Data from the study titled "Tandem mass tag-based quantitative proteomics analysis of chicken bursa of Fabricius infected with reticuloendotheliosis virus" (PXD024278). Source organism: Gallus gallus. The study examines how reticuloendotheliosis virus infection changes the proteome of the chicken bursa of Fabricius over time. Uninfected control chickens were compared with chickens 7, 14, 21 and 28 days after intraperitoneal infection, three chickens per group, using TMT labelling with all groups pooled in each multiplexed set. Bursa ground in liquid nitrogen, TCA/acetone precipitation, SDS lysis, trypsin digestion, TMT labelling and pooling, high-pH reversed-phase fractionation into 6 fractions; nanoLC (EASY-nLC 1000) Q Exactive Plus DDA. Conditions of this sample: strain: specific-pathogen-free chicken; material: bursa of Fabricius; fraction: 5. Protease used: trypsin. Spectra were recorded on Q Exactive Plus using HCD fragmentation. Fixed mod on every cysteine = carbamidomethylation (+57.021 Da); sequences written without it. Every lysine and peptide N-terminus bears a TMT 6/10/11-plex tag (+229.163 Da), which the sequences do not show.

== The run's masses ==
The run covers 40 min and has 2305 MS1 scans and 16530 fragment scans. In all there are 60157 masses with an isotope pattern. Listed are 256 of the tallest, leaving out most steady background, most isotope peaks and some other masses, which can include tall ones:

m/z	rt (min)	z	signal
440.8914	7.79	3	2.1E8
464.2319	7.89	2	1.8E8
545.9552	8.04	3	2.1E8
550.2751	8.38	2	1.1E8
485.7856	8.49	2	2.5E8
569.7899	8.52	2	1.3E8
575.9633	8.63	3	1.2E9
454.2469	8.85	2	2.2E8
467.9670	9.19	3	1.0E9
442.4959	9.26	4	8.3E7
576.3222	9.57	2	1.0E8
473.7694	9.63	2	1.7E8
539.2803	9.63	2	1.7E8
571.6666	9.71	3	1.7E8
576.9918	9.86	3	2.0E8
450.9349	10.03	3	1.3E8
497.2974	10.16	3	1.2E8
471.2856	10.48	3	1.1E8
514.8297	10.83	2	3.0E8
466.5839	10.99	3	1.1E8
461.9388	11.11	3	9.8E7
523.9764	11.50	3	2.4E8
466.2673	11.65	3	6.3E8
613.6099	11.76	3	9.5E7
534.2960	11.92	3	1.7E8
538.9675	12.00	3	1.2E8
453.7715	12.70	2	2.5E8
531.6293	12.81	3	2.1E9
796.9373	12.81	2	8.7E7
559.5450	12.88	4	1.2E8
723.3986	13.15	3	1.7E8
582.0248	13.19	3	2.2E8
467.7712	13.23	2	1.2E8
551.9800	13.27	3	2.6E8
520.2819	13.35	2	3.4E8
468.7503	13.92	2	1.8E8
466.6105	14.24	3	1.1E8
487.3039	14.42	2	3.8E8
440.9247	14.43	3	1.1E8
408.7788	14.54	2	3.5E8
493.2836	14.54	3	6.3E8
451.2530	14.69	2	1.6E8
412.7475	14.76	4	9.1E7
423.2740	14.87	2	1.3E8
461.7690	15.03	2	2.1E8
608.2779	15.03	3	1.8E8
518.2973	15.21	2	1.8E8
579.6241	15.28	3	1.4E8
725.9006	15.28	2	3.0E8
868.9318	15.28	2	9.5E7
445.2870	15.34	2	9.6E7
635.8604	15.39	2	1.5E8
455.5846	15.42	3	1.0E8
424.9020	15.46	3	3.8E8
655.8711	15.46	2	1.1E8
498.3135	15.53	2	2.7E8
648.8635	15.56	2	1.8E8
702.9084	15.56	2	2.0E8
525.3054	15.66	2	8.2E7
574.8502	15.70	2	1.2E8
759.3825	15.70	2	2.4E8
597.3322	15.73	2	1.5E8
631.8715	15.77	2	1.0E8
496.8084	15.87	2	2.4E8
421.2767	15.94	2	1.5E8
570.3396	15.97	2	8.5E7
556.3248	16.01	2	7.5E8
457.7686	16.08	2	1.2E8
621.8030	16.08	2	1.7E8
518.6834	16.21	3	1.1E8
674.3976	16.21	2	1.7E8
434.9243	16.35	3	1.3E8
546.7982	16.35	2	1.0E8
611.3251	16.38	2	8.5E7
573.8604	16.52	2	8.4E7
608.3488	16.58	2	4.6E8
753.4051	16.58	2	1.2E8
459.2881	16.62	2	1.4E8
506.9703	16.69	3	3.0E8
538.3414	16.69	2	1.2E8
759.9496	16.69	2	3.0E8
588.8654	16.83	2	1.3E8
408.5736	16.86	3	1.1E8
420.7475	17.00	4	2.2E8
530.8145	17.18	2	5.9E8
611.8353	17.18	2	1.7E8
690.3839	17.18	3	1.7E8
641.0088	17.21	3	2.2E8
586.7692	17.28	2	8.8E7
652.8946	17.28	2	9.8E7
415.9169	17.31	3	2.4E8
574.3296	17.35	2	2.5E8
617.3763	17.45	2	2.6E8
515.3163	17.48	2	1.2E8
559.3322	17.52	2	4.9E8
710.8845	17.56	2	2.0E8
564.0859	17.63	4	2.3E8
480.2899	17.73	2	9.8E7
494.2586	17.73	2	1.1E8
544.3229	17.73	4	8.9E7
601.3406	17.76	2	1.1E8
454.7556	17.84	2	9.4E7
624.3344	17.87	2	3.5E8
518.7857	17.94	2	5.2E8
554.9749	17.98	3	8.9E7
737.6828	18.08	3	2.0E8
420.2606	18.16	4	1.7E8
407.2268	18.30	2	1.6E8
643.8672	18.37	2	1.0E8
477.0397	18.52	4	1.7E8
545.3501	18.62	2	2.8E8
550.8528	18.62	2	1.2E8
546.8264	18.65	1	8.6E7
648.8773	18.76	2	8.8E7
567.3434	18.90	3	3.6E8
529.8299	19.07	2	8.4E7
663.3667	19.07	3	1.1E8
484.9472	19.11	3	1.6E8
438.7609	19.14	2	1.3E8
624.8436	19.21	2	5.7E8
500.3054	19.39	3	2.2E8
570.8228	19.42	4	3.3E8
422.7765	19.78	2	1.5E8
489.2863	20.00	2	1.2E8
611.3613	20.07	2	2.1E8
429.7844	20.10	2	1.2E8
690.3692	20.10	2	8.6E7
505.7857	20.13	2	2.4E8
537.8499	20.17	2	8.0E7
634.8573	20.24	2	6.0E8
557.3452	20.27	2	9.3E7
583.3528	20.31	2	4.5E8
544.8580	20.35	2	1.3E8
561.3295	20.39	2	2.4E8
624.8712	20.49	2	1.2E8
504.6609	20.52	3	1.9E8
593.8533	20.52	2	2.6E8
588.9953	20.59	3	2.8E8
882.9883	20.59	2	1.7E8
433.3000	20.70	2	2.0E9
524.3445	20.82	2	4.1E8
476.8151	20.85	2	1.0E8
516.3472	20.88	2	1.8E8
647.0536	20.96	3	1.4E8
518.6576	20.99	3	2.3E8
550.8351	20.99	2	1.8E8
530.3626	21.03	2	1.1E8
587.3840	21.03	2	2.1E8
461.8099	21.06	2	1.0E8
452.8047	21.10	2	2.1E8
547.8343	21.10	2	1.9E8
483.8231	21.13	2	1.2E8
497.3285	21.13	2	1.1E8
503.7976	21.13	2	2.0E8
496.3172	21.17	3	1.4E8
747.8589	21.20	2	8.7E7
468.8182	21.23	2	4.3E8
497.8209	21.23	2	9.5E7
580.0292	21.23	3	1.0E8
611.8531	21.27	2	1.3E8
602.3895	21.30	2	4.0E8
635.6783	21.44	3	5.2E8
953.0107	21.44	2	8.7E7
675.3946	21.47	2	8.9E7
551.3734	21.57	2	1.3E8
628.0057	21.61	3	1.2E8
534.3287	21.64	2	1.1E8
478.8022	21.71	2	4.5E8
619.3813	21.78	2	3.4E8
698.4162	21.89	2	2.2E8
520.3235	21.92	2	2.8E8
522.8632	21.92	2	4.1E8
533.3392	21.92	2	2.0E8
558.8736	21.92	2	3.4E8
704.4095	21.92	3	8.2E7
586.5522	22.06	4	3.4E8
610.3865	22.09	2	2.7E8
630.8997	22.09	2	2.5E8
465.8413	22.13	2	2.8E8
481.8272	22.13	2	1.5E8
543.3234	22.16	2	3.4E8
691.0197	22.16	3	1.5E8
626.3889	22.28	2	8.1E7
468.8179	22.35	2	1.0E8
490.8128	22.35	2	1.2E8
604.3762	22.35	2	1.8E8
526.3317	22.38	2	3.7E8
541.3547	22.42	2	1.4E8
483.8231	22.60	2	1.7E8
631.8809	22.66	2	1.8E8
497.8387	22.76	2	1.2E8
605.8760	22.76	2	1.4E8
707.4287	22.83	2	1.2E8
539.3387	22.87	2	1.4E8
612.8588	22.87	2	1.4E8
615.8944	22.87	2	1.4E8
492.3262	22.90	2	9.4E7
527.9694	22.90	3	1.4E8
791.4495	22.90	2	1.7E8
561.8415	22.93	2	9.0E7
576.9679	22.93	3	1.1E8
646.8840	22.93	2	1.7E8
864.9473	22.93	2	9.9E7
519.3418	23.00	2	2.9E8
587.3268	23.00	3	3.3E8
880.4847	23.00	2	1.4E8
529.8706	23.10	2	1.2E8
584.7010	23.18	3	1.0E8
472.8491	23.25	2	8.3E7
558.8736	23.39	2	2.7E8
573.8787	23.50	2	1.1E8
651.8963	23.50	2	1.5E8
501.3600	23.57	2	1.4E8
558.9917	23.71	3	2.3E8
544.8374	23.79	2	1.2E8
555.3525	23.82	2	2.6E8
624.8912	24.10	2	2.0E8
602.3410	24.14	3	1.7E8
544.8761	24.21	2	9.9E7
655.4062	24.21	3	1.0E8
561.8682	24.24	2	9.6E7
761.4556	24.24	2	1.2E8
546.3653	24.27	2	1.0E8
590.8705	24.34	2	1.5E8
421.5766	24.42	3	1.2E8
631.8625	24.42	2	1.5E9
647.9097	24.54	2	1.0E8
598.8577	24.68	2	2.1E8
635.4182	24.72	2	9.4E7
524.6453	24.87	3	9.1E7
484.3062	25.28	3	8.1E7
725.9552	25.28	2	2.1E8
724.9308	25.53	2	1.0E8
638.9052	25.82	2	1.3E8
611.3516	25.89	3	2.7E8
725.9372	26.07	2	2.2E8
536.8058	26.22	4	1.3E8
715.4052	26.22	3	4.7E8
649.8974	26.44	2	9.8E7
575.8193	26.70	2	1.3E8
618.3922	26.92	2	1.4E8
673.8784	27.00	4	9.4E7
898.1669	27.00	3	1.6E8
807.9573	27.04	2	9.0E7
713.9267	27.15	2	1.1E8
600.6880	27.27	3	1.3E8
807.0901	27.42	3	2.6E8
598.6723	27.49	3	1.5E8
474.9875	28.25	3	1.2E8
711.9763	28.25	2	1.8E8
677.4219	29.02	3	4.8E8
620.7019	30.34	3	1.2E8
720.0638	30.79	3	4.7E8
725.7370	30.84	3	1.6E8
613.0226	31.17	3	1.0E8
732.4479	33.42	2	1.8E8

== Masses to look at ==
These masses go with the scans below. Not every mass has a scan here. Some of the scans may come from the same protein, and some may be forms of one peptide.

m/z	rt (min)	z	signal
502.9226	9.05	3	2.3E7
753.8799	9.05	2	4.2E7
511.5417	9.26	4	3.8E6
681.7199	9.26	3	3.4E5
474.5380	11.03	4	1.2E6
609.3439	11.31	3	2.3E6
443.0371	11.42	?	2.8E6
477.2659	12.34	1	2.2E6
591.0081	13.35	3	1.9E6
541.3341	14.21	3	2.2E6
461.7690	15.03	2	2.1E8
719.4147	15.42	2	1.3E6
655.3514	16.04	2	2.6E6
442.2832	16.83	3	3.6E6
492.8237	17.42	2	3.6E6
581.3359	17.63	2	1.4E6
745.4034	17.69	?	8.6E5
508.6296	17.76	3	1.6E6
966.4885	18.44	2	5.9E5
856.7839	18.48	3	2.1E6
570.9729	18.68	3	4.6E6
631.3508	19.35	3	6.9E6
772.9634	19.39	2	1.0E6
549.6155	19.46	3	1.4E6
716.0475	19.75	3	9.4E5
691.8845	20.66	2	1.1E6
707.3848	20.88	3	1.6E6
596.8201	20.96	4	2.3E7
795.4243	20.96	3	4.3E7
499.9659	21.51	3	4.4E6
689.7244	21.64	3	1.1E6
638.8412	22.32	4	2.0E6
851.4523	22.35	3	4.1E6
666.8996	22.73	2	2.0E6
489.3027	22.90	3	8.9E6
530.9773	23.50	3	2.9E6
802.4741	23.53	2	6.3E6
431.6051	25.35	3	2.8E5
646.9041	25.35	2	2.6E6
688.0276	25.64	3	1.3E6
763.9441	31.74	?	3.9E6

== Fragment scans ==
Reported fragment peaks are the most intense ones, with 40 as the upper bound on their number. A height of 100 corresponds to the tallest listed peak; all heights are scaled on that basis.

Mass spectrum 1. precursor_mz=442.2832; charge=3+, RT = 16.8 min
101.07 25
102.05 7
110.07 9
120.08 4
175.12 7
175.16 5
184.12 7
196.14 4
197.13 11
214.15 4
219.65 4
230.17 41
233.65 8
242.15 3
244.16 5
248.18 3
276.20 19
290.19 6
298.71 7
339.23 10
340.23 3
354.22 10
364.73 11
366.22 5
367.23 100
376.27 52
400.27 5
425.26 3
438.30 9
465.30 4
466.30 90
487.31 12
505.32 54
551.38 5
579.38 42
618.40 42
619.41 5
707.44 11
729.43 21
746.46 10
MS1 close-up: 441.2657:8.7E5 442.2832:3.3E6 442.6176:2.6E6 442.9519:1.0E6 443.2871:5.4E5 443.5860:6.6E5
Putative peptide: HVIQLEK
Chance of being right: 99%
Competing matches: nothing close
Source protein: Chromosome 1 open reading frame 174 (C1orf174, F1P3V9)
Assigned peaks:
376.27	y1
505.32	y2
618.40	y3
746.46	y4
367.23	b1
184.12	b1++
466.30	b2
233.65	b2++
579.38	b3
290.19	b3++
707.44	b4
354.22	b4++
487.31	y2-H2O
244.16	y2-H2O++
729.43	y4-NH3
364.73	y4-H2O++
339.23	a1
438.30	a2
551.38	a3
214.15	internal IQ-CO
242.15	internal IQ
101.07	imm(Q)
102.05	imm(E)
110.07	imm(H)
230.17	intact tag

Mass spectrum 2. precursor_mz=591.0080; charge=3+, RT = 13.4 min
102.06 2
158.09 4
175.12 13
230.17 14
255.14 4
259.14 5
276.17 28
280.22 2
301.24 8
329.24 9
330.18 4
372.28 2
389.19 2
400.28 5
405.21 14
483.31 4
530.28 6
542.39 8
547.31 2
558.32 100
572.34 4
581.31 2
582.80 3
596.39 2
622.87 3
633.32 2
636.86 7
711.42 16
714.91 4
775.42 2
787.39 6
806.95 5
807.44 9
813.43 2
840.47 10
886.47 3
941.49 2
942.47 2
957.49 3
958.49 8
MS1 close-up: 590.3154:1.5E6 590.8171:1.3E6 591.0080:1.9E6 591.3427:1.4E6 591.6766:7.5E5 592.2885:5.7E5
Putative peptide: KLEEGQEVGAPR
Chance of being right: 90%
Competing matches: nothing close
Source protein: Hermansky-Pudlak syndrome 1 protein homolog (RCJMB04_25f7, Q5ZIL0)
Assigned peaks:
175.12	y1
813.43	y8
942.47	y9
572.34	b6++
636.86	b7++
714.91	b9++
158.09	y1-NH3
255.14	y2-NH3
102.06	imm(E)
230.17	intact tag

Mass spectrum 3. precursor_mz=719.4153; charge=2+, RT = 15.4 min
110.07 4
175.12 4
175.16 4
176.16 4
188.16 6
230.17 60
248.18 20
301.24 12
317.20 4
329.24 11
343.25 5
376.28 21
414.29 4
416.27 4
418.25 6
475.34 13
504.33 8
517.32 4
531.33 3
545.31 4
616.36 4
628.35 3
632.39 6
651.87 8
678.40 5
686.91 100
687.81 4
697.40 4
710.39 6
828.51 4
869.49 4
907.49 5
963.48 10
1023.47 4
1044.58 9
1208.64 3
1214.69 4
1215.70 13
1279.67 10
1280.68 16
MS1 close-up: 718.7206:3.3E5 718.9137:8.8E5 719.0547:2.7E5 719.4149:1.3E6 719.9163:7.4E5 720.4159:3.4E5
Putative peptide: STITSEDVK
Chance of being right: 99%
Competing matches: nothing close
Source protein: Centromere protein S (CENPS, E1BSW7)
Assigned peaks:
376.28	y1
475.34	y2
907.49	y6
317.20	b1
418.25	b2
531.33	b3
963.48	b7
230.17	intact tag

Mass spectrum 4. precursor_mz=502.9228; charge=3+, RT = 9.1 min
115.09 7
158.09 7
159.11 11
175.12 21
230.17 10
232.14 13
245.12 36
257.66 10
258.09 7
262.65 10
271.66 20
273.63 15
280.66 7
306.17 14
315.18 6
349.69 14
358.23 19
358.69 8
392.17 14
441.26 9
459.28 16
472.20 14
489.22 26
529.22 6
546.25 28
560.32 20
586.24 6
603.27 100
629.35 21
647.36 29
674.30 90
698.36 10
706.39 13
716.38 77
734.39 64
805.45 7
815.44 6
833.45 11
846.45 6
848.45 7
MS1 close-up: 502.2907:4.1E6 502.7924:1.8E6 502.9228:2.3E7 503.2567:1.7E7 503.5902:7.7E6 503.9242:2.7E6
Putative peptide: QTTSSVAGGPCGR
Chance of being right: 99%
Competing matches: nothing close
Source protein: Keratin, type I cytoskeletal 19 (KRT19, O93256) (or a close relative)
Assigned peaks:
175.12	y1
232.14	y2
392.17	y3
489.22	y4
245.12	y4++
546.25	y5
273.63	y5++
603.27	y6
674.30	y7
358.23	b1
459.28	b2
560.32	b3
647.36	b4
734.39	b5
833.45	b6
158.09	y1-NH3
472.20	y4-NH3
529.22	y5-NH3
586.24	y6-NH3
441.26	b2-H2O
629.35	b4-H2O
716.38	b5-H2O
815.44	b6-H2O
706.39	a5
258.09	internal PC
230.17	intact tag

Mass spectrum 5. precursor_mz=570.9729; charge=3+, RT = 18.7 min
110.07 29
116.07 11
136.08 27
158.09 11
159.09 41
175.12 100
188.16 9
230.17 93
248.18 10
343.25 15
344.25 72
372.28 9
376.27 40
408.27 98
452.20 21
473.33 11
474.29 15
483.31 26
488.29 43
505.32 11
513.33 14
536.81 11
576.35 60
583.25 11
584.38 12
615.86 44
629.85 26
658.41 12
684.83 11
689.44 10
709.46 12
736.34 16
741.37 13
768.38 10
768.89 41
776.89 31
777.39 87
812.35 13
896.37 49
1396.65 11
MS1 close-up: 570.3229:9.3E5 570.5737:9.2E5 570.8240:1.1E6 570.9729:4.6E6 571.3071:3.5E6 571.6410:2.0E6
Putative peptide: IKDCPWYDR
Chance of being right: 99%
Competing matches: nothing close
Source protein: Cleavage and polyadenylation specificity factor subunit 4 (CPSF4, A0A8V0ZJP7)
Assigned peaks:
175.12	y1
736.34	y5
896.37	y6
684.83	y8++
343.25	b1
408.27	b3++
488.29	b4++
536.81	b5++
629.85	b6++
768.89	b8++
158.09	y1-NH3
136.08	imm(Y)
159.09	imm(W)
230.17	intact tag

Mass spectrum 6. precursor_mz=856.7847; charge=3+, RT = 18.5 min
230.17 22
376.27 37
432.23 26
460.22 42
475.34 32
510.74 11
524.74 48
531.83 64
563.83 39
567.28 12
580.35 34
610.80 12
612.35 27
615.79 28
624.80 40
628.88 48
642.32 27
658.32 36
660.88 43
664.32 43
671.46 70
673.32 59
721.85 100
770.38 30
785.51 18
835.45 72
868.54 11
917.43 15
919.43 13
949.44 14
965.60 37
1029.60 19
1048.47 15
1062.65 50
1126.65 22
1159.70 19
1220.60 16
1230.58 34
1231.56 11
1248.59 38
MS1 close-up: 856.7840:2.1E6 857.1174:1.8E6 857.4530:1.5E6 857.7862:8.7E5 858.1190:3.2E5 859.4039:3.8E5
Putative peptide: SDSREDEISPPPPM[Oxidation]NPVVK
Chance of being right: 99%
Competing matches: nothing close
Source protein: cAMP-dependent protein kinase type I-alpha regulatory subunit (PRKAR1A, Q5ZM91)
Assigned peaks:
376.27	y1
475.34	y2
671.46	y4
785.51	y5
1029.60	y7
1126.65	y8
563.83	y8++
612.35	y9++
660.88	y10++
432.23	b2
919.43	b6
460.22	b6++
1048.47	b7
524.74	b7++
1248.59	b9
624.80	b9++
673.32	b10++
721.85	b11++
770.38	b12++
949.44	b15++
965.60	y7-CH4SO
1062.65	y8-CH4SO
531.83	y8-CH4SO++
1159.70	y9-CH4SO
580.35	y9-CH4SO++
628.88	y10-CH4SO++
1230.58	b9-H2O
1231.56	b9-NH3
615.79	b9-H2O++
664.32	b10-H2O++
835.45	prec-CH4SO+++
230.17	intact tag

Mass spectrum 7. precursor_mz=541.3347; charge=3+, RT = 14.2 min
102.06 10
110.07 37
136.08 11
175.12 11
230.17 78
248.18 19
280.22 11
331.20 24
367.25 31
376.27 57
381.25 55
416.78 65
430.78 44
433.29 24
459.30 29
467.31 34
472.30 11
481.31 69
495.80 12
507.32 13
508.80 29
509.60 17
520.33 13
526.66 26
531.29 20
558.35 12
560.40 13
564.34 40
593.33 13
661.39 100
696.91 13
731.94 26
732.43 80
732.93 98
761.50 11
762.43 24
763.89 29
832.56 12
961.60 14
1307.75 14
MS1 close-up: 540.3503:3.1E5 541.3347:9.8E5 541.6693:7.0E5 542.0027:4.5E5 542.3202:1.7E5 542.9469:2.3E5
Putative peptide: KSSVTPGMK
Chance of being right: 99%
Competing matches: nothing close
Source protein: High mobility group protein HMG-I/HMG-Y (HMGA1, A0A8V1A865)
Assigned peaks:
376.27	y1
507.32	y2
564.34	y3
661.39	y4
331.20	y4++
762.43	y5
761.50	b3
381.25	b3++
430.78	b4++
961.60	b5
481.31	b5++
558.35	b7++
472.30	b5-H2O++
230.17	intact tag

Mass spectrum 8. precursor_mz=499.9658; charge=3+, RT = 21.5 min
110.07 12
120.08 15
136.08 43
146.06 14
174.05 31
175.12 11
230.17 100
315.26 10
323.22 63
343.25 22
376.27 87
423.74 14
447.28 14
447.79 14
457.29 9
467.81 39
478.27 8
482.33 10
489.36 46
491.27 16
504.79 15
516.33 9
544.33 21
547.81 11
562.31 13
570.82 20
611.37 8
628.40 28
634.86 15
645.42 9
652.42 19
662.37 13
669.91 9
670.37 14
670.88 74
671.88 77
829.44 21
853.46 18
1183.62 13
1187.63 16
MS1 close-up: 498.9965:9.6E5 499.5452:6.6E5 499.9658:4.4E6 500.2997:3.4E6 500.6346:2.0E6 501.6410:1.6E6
Putative peptide: IREW[Dioxidation]YLK
Chance of being right: 90%
Competing matches: nothing close
Source protein: Keratin, type I cytoskeletal 19 (KRT19, O93256) (or a close relative)
Assigned peaks:
376.27	y1
489.36	y2
652.42	y3
343.25	b1
628.40	b3
423.74	b4++
853.46	y4-NH3
491.27	y5-H2O++
482.33	b2-NH3
611.37	b3-NH3
829.44	b4-NH3
315.26	a1
136.08	imm(Y)
230.17	intact tag

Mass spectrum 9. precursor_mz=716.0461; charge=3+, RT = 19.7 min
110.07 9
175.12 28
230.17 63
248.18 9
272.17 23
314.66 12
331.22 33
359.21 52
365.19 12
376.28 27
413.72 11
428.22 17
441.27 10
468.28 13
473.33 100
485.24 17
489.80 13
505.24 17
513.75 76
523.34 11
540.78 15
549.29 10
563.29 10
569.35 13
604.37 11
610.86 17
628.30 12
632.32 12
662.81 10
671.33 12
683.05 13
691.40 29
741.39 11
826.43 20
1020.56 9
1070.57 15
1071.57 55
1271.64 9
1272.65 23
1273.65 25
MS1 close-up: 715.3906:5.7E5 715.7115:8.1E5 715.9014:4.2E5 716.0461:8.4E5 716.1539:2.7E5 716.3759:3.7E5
Putative peptide: THCLNNGVTDISMPK at M+1
Chance of being right: 99%
Competing matches: nothing close
Source protein: ADP-ribose glycohydrolase OARD1 (OARD1, A0A8V1ACI6)
Assigned peaks:
376.28	y1
473.33	y2
604.37	y3
691.40	y4
1020.56	y7
331.22	b1
468.28	b2
628.30	b3
314.66	b3++
741.39	b4
428.22	b5++
485.24	b6++
513.75	b7++
563.29	b8++
505.24	b7-NH3++
662.81	b10-NH3++
110.07	imm(H)
230.17	intact tag

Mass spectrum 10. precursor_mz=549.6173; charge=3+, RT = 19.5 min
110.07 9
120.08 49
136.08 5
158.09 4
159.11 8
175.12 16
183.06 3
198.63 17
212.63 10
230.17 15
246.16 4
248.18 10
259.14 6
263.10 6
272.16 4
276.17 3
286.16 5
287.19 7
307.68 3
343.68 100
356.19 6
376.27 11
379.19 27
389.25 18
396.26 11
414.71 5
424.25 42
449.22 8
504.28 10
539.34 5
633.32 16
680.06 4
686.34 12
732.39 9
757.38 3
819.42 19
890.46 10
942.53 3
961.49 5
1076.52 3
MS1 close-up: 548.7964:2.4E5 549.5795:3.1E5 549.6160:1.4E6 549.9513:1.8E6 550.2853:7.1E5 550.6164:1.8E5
Putative peptide: GHFDAASVEDLTR
Chance of being right: 99%
Competing matches: nothing close
Source protein: Centrosomal protein CCDC61 (CCDC61, Q5ZJ07)
Assigned peaks:
175.12	y1
276.17	y2
389.25	y3
504.28	y4
633.32	y5
732.39	y6
819.42	y7
890.46	y8
961.49	y9
1076.52	y10
287.19	b1
424.25	b2
212.63	b2++
286.16	b3++
686.34	b4
343.68	b4++
757.38	b5
379.19	b5++
414.71	b6++
158.09	y1-NH3
259.14	y2-NH3
449.22	b7-H2O++
396.26	a2
263.10	internal FD
110.07	imm(H)
120.08	imm(F)
230.17	intact tag

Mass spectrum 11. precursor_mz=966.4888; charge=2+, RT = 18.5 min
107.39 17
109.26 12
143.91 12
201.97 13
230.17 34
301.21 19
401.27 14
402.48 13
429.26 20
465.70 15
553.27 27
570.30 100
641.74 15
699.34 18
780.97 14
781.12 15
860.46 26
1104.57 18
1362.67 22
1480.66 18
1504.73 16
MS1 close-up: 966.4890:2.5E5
Putative peptide: AQSSSVAMLEEPPSNR
Chance of being right: 90%
Competing matches: nothing close
Source protein: Endoglin (ENG, A0A8V1A786)
Assigned peaks:
570.30	y5
699.34	y6
301.21	b1
429.26	b2
860.46	b7
1362.67	b11
553.27	y5-NH3
401.27	a2
230.17	intact tag

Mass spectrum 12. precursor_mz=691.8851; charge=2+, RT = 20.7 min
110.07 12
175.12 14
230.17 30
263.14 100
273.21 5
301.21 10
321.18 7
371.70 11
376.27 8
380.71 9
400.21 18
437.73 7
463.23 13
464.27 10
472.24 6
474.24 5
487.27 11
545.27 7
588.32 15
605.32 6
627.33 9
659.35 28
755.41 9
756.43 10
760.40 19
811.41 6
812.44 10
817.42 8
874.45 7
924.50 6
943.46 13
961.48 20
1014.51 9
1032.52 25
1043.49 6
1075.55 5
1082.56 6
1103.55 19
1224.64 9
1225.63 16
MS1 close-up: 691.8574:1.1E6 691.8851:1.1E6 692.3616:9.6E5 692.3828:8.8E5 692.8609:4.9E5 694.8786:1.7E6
Putative peptide: AYYPSIVANR
Chance of being right: 90%
Competing matches: nothing close
Source protein: Multidrug resistance-associated protein 1 (ABCC1, Q5F364)
Assigned peaks:
175.12	y1
756.43	y7
1082.56	y9
301.21	b1
464.27	b2
627.33	b3
811.41	b5
924.50	b6
273.21	a1
230.17	intact tag

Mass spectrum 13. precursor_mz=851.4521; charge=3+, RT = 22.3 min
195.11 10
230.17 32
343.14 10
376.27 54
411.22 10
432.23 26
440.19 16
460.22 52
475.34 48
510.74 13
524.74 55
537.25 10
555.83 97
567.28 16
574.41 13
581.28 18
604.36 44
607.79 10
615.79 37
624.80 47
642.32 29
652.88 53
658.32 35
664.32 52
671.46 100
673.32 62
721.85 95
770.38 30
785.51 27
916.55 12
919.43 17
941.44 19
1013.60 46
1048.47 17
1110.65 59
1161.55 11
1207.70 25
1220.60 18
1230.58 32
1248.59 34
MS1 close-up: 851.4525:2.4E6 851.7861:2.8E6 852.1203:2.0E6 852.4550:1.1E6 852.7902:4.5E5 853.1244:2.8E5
Against scan 6, this peptide measures about 16.00 Da lighter. Recurring here: scan 6's b9++, b10++, b11++, b12++, y1, y2, y4 and y5. Moved by the same mass, divided by the ion's charge: scan 6's b15++ to 941.44, y7 to 1013.60, y8 to 1110.65, y8++ to 555.83, y9++ to 604.36.
Putative peptide: SDSREDEISPPPPMNPVVK
Chance of being right: 99%
Competing matches: nothing close
Source protein: cAMP-dependent protein kinase type I-alpha regulatory subunit (PRKAR1A, Q5ZM91)
Assigned peaks:
376.27	y1
475.34	y2
574.41	y3
671.46	y4
785.51	y5
916.55	y6
1013.60	y7
1110.65	y8
555.83	y8++
1207.70	y9
604.36	y9++
652.88	y10++
432.23	b2
919.43	b6
460.22	b6++
1048.47	b7
524.74	b7++
1161.55	b8
581.28	b8++
1248.59	b9
624.80	b9++
673.32	b10++
721.85	b11++
770.38	b12++
941.44	b15++
1230.58	b9-H2O
615.79	b9-H2O++
664.32	b10-H2O++
1220.60	a9
195.11	internal PP
343.14	internal PMN
440.19	internal PPMN
537.25	internal PPPMN
230.17	intact tag

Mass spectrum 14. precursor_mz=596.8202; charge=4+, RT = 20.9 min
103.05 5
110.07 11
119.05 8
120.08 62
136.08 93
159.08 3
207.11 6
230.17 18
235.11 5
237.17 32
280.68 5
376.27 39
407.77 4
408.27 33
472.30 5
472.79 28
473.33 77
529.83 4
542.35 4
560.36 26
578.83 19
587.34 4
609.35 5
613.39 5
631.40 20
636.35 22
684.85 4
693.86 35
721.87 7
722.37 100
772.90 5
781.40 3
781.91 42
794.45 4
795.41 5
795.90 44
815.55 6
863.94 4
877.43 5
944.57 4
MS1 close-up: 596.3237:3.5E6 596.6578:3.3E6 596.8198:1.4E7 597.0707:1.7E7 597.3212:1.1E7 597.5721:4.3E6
Putative peptide: IKDEPDDDGFYASPK
Chance of being right: 99%
Competing matches: nothing close
Source protein: DNA topoisomerase I (P79994)
Assigned peaks:
376.27	y1
473.33	y2
237.17	y2++
560.36	y3
280.68	y3++
631.40	y4
794.45	y5
408.27	b3++
944.57	b4
472.79	b4++
578.83	b6++
636.35	b7++
693.86	b8++
722.37	b9++
795.90	b10++
877.43	b11++
542.35	y3-H2O
613.39	y4-H2O
684.85	b8-H2O++
159.08	internal AS
207.11	internal YA-CO
235.11	internal YA
120.08	imm(F)
136.08	imm(Y)
230.17	intact tag

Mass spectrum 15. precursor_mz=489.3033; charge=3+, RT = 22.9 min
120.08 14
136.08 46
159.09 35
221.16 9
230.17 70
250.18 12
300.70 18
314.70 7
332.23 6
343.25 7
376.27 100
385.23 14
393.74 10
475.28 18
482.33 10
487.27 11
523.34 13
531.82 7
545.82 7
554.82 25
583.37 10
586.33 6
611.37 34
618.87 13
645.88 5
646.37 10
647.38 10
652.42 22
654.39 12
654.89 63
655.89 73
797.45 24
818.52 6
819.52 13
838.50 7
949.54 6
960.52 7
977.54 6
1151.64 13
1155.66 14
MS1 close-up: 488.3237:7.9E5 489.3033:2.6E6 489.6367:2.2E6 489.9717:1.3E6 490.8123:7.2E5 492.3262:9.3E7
Compared with scan 8, the neutral mass is about 31.99 Da lighter. Recurring here: that scan's b1, y1 and y3.
Putative peptide: IREWYLK
Chance of being right: 99%
Competing matches: nothing close
Source protein: Keratin, type I cytoskeletal 19 (KRT19, O93256) (or a close relative)
Assigned peaks:
376.27	y1
652.42	y3
838.50	y4
343.25	b1
250.18	b2++
314.70	b3++
977.54	b5
545.82	b6++
482.33	b2-NH3
611.37	b3-NH3
797.45	b4-NH3
949.54	a5
136.08	imm(Y)
159.09	imm(W)
230.17	intact tag

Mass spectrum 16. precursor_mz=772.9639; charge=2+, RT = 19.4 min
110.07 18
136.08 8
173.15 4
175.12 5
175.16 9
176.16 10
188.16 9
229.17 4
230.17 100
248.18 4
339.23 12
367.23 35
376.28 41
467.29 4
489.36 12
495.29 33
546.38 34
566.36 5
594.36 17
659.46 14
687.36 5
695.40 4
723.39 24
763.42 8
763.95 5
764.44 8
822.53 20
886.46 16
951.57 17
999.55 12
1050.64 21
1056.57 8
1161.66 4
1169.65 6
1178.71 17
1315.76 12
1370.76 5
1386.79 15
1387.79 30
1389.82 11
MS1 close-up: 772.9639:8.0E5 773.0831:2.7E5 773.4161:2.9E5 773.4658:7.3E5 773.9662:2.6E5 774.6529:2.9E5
Putative peptide: HQVEYLGLK
Chance of being right: 99%
Competing matches: nothing close
Source protein: Myosin IF (MYO1F, A0A8V1A9E3)
Assigned peaks:
376.28	y1
489.36	y2
546.38	y3
659.46	y4
822.53	y5
951.57	y6
1050.64	y7
1178.71	y8
367.23	b1
495.29	b2
594.36	b3
723.39	b4
886.46	b5
999.55	b6
1056.57	b7
1169.65	b8
1161.66	y8-NH3
339.23	a1
467.29	a2
566.36	a3
695.40	a4
763.95	prec-H2O++
110.07	imm(H)
136.08	imm(Y)
230.17	intact tag

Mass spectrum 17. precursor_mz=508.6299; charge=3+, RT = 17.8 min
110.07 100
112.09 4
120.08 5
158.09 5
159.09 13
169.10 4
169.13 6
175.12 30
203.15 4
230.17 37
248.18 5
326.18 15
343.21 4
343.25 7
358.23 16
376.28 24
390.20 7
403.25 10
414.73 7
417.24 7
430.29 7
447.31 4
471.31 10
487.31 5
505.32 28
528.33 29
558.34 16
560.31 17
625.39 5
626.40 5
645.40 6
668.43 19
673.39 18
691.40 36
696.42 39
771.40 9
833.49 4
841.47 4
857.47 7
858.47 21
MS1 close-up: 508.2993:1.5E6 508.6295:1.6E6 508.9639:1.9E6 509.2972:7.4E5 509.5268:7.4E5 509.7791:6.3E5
Putative peptide: QLGPAHWEK
Chance of being right: 99%
Competing matches: nothing close
Source protein: Family with sequence similarity 98 member A (FAM98A, Q5ZMB0)
Assigned peaks:
376.28	y1
505.32	y2
691.40	y3
414.73	y4++
358.23	b1
471.31	b2
528.33	b3
625.39	b4
696.42	b5
833.49	b6
417.24	b6++
487.31	y2-H2O
673.39	y3-H2O
668.43	a5
169.10	internal PA
110.07	imm(H)
159.09	imm(W)
230.17	intact tag

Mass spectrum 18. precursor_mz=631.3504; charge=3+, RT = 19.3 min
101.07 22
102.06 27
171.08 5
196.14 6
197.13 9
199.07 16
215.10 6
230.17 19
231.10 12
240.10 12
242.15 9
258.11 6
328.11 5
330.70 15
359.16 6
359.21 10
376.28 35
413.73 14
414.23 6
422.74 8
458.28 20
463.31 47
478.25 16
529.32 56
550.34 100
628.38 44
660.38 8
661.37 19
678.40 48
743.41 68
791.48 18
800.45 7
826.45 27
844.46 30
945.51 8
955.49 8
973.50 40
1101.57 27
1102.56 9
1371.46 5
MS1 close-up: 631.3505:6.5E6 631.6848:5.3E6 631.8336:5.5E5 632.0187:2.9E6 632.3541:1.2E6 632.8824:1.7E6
Putative peptide: EVAVN[Deamidated]TEQLQSSK
Chance of being right: 99%
Competing matches: nothing close
Source protein: a variant or close relative of Keratin, type I cytoskeletal 19 (KRT19, O93256)
Assigned peaks:
376.28	y1
463.31	y2
550.34	y3
678.40	y4
791.48	y5
359.21	b1
458.28	b2
529.32	b3
628.38	b4
743.41	b5
844.46	b6
973.50	b7
1101.57	b8
660.38	y4-H2O
661.37	y4-NH3
330.70	y4-H2O++
826.45	b6-H2O
955.49	b7-H2O
945.51	a7
215.10	internal VN[Deamidated]
231.10	internal TE
240.10	internal EQ-H2O
242.15	internal QL
258.11	internal EQ
359.16	internal TEQ
101.07	imm(Q)
102.06	imm(E)
230.17	intact tag

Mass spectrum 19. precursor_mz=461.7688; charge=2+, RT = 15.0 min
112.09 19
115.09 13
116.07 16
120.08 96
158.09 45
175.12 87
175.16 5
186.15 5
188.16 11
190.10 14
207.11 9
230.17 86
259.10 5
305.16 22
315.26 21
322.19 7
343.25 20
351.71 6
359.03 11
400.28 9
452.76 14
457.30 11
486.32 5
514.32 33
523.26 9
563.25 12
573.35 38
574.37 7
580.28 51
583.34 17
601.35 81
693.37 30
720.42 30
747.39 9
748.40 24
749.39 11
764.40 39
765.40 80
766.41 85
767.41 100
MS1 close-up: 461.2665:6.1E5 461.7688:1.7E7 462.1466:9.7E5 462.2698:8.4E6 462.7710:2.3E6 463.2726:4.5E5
Putative peptide: LGGGSFR
Chance of being right: 99%
Competing matches: nothing close
Source protein: Keratin, type I cytoskeletal 19 (KRT19, O93256) (or a close relative)
Assigned peaks:
175.12	y1
322.19	y2
523.26	y5
580.28	y6
343.25	b1
400.28	b2
457.30	b3
514.32	b4
601.35	b5
158.09	y1-NH3
305.16	y2-NH3
563.25	y6-NH3
583.34	b5-H2O
315.26	a1
486.32	a4
573.35	a5
452.76	prec-H2O++
259.10	internal GGGS
112.09	imm(R-NH3)
120.08	imm(F)
230.17	intact tag

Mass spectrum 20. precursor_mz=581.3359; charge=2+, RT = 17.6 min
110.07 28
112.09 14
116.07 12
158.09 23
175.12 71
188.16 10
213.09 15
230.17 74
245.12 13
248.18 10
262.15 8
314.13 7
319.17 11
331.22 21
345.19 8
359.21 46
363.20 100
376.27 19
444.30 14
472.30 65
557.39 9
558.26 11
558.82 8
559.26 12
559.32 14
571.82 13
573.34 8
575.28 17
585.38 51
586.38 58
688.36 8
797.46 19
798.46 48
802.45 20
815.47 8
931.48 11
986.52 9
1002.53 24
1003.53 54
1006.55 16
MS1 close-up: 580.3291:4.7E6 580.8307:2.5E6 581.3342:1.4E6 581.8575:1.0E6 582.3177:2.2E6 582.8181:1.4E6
Putative peptide: TLEIEATR
Chance of being right: 98%
Competing matches: nothing close
Source protein: Neurofilament light polypeptide (NEFL, A0A8V0Z8M9)
Assigned peaks:
175.12	y1
331.22	b1
444.30	b2
573.34	b3
815.47	b5
158.09	y1-NH3
797.46	b5-H2O
112.09	imm(R-NH3)
230.17	intact tag

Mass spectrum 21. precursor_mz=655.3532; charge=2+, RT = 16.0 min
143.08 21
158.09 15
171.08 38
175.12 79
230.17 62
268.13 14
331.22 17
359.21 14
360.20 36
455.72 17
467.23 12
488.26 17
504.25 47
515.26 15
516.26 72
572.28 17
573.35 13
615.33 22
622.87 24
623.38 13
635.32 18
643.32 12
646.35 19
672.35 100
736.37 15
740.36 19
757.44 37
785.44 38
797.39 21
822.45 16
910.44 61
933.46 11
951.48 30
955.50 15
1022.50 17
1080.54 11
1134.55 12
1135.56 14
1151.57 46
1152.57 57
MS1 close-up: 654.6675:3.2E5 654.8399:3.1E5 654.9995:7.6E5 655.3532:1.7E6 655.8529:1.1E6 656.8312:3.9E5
Putative peptide: EEFTQSAIR
Chance of being right: 99%
Competing matches: nothing close
Source protein: Solute carrier family 25 member 12 (SLC25A12, A0A8V0ZPU4)
Assigned peaks:
175.12	y1
822.45	y7
359.21	b1
488.26	b2
635.32	b3
736.37	b4
1022.50	b7
158.09	y1-NH3
933.46	b6-H2O
331.22	a1
646.35	prec-H2O++
230.17	intact tag

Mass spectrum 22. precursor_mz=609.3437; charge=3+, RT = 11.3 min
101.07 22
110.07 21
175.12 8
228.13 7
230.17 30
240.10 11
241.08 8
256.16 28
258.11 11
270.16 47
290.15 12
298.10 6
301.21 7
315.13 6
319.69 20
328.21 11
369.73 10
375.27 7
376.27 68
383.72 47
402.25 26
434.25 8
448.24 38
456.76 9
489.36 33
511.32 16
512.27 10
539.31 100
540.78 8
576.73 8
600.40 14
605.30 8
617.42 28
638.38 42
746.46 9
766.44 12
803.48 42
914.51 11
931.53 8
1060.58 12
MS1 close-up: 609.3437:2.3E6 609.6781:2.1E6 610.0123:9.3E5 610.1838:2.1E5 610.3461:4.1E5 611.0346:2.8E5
Putative peptide: ATHVQEQGEQIK
Chance of being right: 99%
Competing matches: nothing close
Source protein: ADP-ribose glycohydrolase OARD1 (OARD1, A0A8V1ACI6)
Assigned peaks:
376.27	y1
489.36	y2
617.42	y3
746.46	y4
803.48	y5
931.53	y6
1060.58	y7
301.21	b1
402.25	b2
539.31	b3
270.16	b3++
638.38	b4
319.69	b4++
766.44	b5
383.72	b5++
448.24	b6++
512.27	b7++
540.78	b8++
605.30	b9++
914.51	y6-NH3
511.32	a3
228.13	internal VQ
240.10	internal QE-H2O
258.11	internal QE
315.13	internal EQG
101.07	imm(Q)
110.07	imm(H)
230.17	intact tag

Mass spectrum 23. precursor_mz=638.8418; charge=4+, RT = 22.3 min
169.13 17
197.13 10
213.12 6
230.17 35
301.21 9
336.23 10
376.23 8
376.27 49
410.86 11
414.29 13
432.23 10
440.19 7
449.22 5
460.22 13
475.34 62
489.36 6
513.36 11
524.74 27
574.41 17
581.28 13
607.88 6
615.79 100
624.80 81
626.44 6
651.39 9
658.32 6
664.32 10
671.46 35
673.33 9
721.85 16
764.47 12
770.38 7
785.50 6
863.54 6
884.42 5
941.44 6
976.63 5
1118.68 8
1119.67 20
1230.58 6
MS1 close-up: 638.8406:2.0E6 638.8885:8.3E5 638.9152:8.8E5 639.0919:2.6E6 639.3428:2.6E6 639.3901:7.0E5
The same neutral mass as scan 13, in a different charge state and at about the same time. Recurring here: that scan's b10++, b11++, b12++, b15++, y1, y2, y3 and y4.
Putative peptide: SDSREDEISPPPPMNPVVK
Chance of being right: 99%
Competing matches: nothing close
Source protein: cAMP-dependent protein kinase type I-alpha regulatory subunit (PRKAR1A, Q5ZM91)
Assigned peaks:
376.27	y1
475.34	y2
574.41	y3
671.46	y4
336.23	y4++
432.23	b2
460.22	b6++
524.74	b7++
581.28	b8++
624.80	b9++
673.33	b10++
721.85	b11++
770.38	b12++
884.42	b14++
941.44	b15++
1230.58	b9-H2O
615.79	b9-H2O++
664.32	b10-H2O++
169.13	internal PV-CO
197.13	internal PV
440.19	internal PPMN
230.17	intact tag

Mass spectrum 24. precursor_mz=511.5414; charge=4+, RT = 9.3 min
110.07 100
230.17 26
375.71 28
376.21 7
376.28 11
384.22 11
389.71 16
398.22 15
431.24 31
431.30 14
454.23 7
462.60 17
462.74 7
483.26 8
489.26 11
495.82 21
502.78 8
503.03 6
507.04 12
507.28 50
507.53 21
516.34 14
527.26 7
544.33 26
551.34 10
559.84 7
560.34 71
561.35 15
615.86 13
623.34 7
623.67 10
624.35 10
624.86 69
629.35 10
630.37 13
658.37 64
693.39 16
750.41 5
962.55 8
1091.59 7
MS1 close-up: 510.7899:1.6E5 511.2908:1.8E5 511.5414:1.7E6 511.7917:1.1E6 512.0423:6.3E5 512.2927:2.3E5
Putative peptide: SNLNHEEEQKK
Chance of being right: 99%
Competing matches: nothing close
Source protein: Kinetochore protein SPC25 (SPC25, A0A8V0ZXG0)
Assigned peaks:
376.28	y1
431.30	y3++
495.82	y4++
560.34	y5++
624.86	y6++
693.39	y7++
462.60	y7+++
750.41	y8++
375.71	y8++++
431.24	b2
544.33	b3
658.37	b4
398.22	b5++
462.74	b6++
527.26	b7++
551.34	y5-H2O++
615.86	y6-H2O++
389.71	b5-NH3++
454.23	b6-NH3++
516.34	a3
630.37	a4
507.04	prec-H2O++++
507.28	prec-NH3++++
110.07	imm(H)
230.17	intact tag
507.53	prec-NH3++++ isotope

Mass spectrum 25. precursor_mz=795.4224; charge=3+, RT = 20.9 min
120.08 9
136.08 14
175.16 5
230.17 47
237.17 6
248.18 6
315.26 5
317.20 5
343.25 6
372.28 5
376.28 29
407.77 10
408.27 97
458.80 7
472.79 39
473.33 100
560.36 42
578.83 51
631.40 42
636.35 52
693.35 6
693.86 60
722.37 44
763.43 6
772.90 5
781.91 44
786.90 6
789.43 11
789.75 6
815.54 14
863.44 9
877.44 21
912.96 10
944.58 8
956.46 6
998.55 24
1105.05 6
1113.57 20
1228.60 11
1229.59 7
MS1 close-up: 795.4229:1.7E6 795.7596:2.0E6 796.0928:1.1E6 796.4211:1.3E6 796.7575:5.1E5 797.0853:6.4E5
The same neutral mass as scan 14, in a different charge state and at about the same time. Recurring here: scan 14's b8++, b9++, b11++, y1, y2, y2++, y3 and y4.
Putative peptide: IKDEPDDDGFYASPK
Chance of being right: 99%
Competing matches: nothing close
Source protein: DNA topoisomerase I (P79994)
Assigned peaks:
376.28	y1
473.33	y2
237.17	y2++
560.36	y3
631.40	y4
998.55	y7
1113.57	y8
1228.60	y9
343.25	b1
815.54	b3
408.27	b3++
944.58	b4
472.79	b4++
578.83	b6++
636.35	b7++
693.86	b8++
722.37	b9++
877.44	b11++
912.96	b12++
786.90	b10-H2O++
315.26	a1
789.43	prec-H2O+++
789.75	prec-NH3+++
120.08	imm(F)
136.08	imm(Y)
230.17	intact tag

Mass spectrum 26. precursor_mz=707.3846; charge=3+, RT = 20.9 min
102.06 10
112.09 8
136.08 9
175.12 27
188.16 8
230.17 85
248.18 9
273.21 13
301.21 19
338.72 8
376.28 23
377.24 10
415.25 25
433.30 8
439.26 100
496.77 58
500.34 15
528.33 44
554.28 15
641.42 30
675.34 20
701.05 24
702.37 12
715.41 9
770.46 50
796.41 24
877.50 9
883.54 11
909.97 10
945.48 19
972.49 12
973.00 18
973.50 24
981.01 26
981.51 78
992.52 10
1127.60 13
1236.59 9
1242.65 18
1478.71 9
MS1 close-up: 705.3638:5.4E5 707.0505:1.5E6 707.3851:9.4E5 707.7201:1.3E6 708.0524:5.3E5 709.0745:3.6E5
Putative peptide: ANLIELEDDSNSGKR at M+1
Chance of being right: 99%
Competing matches: nothing close
Source protein: Kinase D interacting substrate 220 (KIDINS220, A0A8V0XI80)
Assigned peaks:
175.12	y1
338.72	y4++
877.50	y6
439.26	y6++
992.52	y7
496.77	y7++
554.28	y8++
1236.59	y9
675.34	y10++
1478.71	y11
796.41	y12++
909.97	y14++
301.21	b1
415.25	b2
528.33	b3
641.42	b4
770.46	b5
883.54	b6
1127.60	b8
1242.65	b9
973.00	b14++
273.21	a1
500.34	a3
701.05	prec-H2O+++
102.06	imm(E)
112.09	imm(R-NH3)
230.17	intact tag
973.50	b14++ isotope

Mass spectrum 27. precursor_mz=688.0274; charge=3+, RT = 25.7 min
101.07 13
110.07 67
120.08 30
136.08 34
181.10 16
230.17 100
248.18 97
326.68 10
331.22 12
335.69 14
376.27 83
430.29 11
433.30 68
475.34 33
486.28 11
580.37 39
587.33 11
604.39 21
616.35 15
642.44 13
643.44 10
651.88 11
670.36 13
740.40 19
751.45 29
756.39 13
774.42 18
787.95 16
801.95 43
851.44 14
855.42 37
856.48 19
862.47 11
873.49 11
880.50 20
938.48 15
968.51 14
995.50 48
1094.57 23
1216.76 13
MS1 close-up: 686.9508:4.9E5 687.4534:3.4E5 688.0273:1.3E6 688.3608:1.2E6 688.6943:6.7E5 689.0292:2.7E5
Putative peptide: AGQTTYSGVIDCFGK
Chance of being right: 99%
Competing matches: nothing close
Source protein: Solute carrier family 25 member 12 (SLC25A12, A0A8V0ZPU4)
Assigned peaks:
376.27	y1
433.30	y2
580.37	y3
740.40	y4
855.42	y5
968.51	y6
486.28	b3
587.33	b4
851.44	b6
938.48	b7
995.50	b8
1094.57	b9
670.36	b5-H2O
101.07	imm(Q)
120.08	imm(F)
136.08	imm(Y)
230.17	intact tag

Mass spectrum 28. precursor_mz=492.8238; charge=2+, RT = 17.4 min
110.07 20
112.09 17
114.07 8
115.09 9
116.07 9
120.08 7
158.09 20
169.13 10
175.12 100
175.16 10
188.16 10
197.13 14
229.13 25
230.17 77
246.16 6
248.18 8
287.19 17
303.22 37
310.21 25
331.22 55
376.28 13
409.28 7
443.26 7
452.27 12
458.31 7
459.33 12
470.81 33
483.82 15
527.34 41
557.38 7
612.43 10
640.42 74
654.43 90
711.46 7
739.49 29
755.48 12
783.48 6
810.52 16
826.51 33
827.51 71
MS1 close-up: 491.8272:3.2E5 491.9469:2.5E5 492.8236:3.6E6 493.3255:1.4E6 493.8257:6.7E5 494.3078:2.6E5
Putative peptide: TPVLVAR
Chance of being right: 99%
Competing matches: nothing close
Source protein: Kinase D interacting substrate 220 (KIDINS220, A0A8V0XI80)
Assigned peaks:
175.12	y1
246.16	y2
458.31	y4
557.38	y5
654.43	y6
331.22	b1
527.34	b3
640.42	b4
739.49	b5
810.52	b6
158.09	y1-NH3
229.13	y2-NH3
303.22	a1
612.43	a4
483.82	prec-H2O++
169.13	internal PV-CO
197.13	internal PV
310.21	internal PVL
409.28	internal PVLV
112.09	imm(R-NH3)
230.17	intact tag

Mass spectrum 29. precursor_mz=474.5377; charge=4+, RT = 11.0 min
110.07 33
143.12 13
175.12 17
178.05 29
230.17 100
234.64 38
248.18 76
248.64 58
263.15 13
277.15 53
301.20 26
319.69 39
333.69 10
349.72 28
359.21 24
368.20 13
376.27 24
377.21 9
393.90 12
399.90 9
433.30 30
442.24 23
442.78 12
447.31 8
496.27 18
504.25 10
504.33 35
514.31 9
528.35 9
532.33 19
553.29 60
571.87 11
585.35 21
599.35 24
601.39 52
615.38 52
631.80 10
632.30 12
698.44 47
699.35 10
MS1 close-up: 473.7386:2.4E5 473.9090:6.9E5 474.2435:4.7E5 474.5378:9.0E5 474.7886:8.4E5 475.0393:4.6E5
Putative peptide: EHGISSKPPAGK
Chance of being right: 99%
Competing matches: nothing close
Source protein: Chromosome 1 open reading frame 174 (C1orf174, F1P3V9)
Assigned peaks:
376.27	y1
433.30	y2
504.33	y3
601.39	y4
301.20	y4++
698.44	y5
349.72	y5++
528.35	y6++
571.87	y7++
615.38	y8++
359.21	b1
496.27	b2
248.64	b2++
553.29	b3
277.15	b3++
333.69	b4++
377.21	b5++
599.35	b7++
399.90	b7+++
368.20	b5-H2O++
514.31	internal SSK-H2O
532.33	internal SSK
110.07	imm(H)
230.17	intact tag

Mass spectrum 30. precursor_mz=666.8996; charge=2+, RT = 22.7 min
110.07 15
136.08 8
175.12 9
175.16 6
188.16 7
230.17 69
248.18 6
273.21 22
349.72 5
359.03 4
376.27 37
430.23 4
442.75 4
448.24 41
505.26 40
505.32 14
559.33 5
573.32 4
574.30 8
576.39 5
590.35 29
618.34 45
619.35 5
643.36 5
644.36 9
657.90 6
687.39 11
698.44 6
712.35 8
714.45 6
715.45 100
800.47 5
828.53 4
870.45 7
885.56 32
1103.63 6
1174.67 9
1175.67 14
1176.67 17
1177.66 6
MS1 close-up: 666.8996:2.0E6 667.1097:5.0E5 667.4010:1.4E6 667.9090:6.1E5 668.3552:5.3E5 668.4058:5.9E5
Putative peptide: W[Dioxidation]GIPIEK
Chance of being right: 90%
Competing matches: nothing close
Source protein: DNA topoisomerase I (P79994)
Assigned peaks:
376.27	y1
505.32	y2
715.45	y4
885.56	y6
448.24	b1
505.26	b2
618.34	b3
590.35	a3
657.90	prec-H2O++
230.17	intact tag

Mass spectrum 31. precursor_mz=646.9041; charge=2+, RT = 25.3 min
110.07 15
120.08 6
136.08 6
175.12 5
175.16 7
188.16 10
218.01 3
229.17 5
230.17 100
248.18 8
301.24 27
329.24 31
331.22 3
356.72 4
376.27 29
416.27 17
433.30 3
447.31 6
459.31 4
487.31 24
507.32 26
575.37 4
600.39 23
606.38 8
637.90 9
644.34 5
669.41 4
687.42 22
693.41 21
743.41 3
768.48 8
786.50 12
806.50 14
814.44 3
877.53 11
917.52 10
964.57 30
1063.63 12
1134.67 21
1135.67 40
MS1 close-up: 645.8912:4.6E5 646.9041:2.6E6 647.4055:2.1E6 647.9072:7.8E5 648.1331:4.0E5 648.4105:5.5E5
Putative peptide: VSALSVMK
Chance of being right: 99%
Competing matches: nothing close
Source protein: Solute carrier family 25 member 12 (SLC25A12, A0A8V0ZPU4)
Assigned peaks:
376.27	y1
507.32	y2
606.38	y3
693.41	y4
806.50	y5
877.53	y6
964.57	y7
329.24	b1
416.27	b2
487.31	b3
600.39	b4
687.42	b5
786.50	b6
917.52	b7
669.41	b5-H2O
768.48	b6-H2O
301.24	a1
459.31	a3
637.90	prec-H2O++
230.17	intact tag
Likely interfering peptide: VDEAVAVLQAHQAK, 3+, precursor 646.38. Ions: y2 447.31, y3 575.37, b4 644.34, b5 743.41, b6 814.44

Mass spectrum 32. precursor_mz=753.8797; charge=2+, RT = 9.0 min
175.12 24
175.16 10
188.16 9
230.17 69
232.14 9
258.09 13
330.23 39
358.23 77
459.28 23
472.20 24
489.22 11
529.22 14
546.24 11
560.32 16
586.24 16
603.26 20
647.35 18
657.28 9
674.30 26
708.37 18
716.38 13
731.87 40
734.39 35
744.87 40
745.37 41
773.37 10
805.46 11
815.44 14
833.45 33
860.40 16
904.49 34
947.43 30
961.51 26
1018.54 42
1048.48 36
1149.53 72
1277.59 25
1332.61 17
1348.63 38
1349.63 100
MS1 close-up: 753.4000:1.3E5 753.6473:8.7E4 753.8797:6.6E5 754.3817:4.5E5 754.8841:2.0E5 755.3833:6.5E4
The same neutral mass as scan 4, at another charge and at about the same time. Recurring here: scan 4's b5, b6, y1, y2, y4, y5, y6 and y7.
Putative peptide: QTTSSVAGGPCGR
Chance of being right: 99%
Competing matches: nothing close
Source protein: Keratin, type I cytoskeletal 19 (KRT19, O93256) (or a close relative)
Assigned peaks:
175.12	y1
232.14	y2
489.22	y4
546.24	y5
603.26	y6
674.30	y7
773.37	y8
860.40	y9
947.43	y10
1048.48	y11
1149.53	y12
358.23	b1
459.28	b2
560.32	b3
647.35	b4
734.39	b5
833.45	b6
904.49	b7
961.51	b8
1018.54	b9
472.20	y4-NH3
529.22	y5-NH3
586.24	y6-NH3
657.28	y7-NH3
716.38	b5-H2O
815.44	b6-H2O
330.23	a1
805.46	a6
744.87	prec-H2O++
745.37	prec-NH3++
258.09	internal PC
230.17	intact tag

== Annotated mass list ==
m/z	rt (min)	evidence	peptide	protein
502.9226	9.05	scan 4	QTTSSVAGGPCGR	KRT19 (or a close relative)
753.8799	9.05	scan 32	QTTSSVAGGPCGR	KRT19 (or a close relative)
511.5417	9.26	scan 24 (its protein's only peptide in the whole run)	SNLNHEEEQKK	SPC25 (rests on one peptide)
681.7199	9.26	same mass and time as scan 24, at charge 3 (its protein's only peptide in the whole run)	SNLNHEEEQKK	SPC25 (rests on one peptide)
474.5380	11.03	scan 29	EHGISSKPPAGK	C1orf174
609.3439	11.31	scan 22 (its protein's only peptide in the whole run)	ATHVQEQGEQIK	OARD1 (rests on one peptide)
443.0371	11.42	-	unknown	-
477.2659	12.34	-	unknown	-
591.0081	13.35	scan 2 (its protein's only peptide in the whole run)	KLEEGQEVGAPR	Hermansky-Pudlak syndrome 1 protein homolog (Q5ZIL0) (rests on one peptide)
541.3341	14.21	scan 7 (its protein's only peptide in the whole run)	KSSVTPGMK	HMGA1 (rests on one peptide)
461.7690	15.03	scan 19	LGGGSFR	KRT19 (or a close relative)
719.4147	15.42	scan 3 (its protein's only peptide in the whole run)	STITSEDVK	CENPS (rests on one peptide)
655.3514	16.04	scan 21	EEFTQSAIR	SLC25A12
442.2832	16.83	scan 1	HVIQLEK	C1orf174
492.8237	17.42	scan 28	TPVLVAR	KIDINS220
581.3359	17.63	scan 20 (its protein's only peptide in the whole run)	TLEIEATR	NEFL (rests on one peptide)
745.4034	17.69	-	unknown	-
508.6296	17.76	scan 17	QLGPAHWEK	FAM98A
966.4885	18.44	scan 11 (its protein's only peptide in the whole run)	AQSSSVAMLEEPPSNR	ENG (rests on one peptide)
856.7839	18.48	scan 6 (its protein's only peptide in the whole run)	SDSREDEISPPPPM[Oxidation]NPVVK	PRKAR1A (rests on one peptide)
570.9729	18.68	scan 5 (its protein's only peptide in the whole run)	IKDCPWYDR	CPSF4 (rests on one peptide)
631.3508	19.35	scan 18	EVAVN[Deamidated]TEQLQSSK	a variant or close relative of KRT19
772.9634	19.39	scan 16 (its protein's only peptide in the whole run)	HQVEYLGLK	MYO1F (rests on one peptide)
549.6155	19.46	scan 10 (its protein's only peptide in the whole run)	GHFDAASVEDLTR	CCDC61 (rests on one peptide)
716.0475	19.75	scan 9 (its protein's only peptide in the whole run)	THCLNNGVTDISMPK at M+1	OARD1 (rests on one peptide)
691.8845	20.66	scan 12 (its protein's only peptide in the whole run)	AYYPSIVANR	ABCC1 (rests on one peptide)
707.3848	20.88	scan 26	ANLIELEDDSNSGKR at M+1	KIDINS220
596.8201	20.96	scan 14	IKDEPDDDGFYASPK	DNA topoisomerase I (P79994)
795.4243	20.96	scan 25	IKDEPDDDGFYASPK	DNA topoisomerase I (P79994)
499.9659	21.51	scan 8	IREW[Dioxidation]YLK	KRT19 (or a close relative)
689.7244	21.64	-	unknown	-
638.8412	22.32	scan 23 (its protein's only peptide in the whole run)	SDSREDEISPPPPMNPVVK	PRKAR1A (rests on one peptide)
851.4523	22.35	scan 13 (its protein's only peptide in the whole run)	SDSREDEISPPPPMNPVVK	PRKAR1A (rests on one peptide)
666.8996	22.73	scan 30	W[Dioxidation]GIPIEK	DNA topoisomerase I (P79994)
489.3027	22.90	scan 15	IREWYLK	KRT19 (or a close relative)
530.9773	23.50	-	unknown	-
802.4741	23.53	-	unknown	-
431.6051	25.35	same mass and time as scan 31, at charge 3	VSALSVMK	SLC25A12
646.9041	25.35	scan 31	VSALSVMK	SLC25A12
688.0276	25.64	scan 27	AGQTTYSGVIDCFGK	SLC25A12
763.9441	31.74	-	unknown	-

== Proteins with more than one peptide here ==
- Scans 1 and 29: 2 peptides of Chromosome 1 open reading frame 174 (C1orf174, F1P3V9). These scans cover residues 78-84 and 99-110 of its 220 residues.
- Scans 4, 8, 15, 18, 19 and 32: 4 peptides of Keratin, type I cytoskeletal 19 (KRT19, O93256) or of its close relatives.
- Scans 9 and 22: 2 peptides of ADP-ribose glycohydrolase OARD1 (OARD1, A0A8V1ACI6). These scans cover residues 43-54 and 144-158 of its 191 residues.
- Scans 14, 25 and 30: 2 peptides of DNA topoisomerase I (P79994). These scans cover residues 120-134 and 737-743 of its 766 residues.
- Scans 21, 27 and 31: 3 peptides of Solute carrier family 25 member 12 (SLC25A12, A0A8V0ZPU4). These scans cover residues 252-260, 468-475 and 554-568 of its 676 residues.
- Scans 26 and 28: 2 peptides of Kinase D interacting substrate 220 (KIDINS220, A0A8V0XI80). These scans cover residues 1037-1043 and 1635-1649 of its 1794 residues.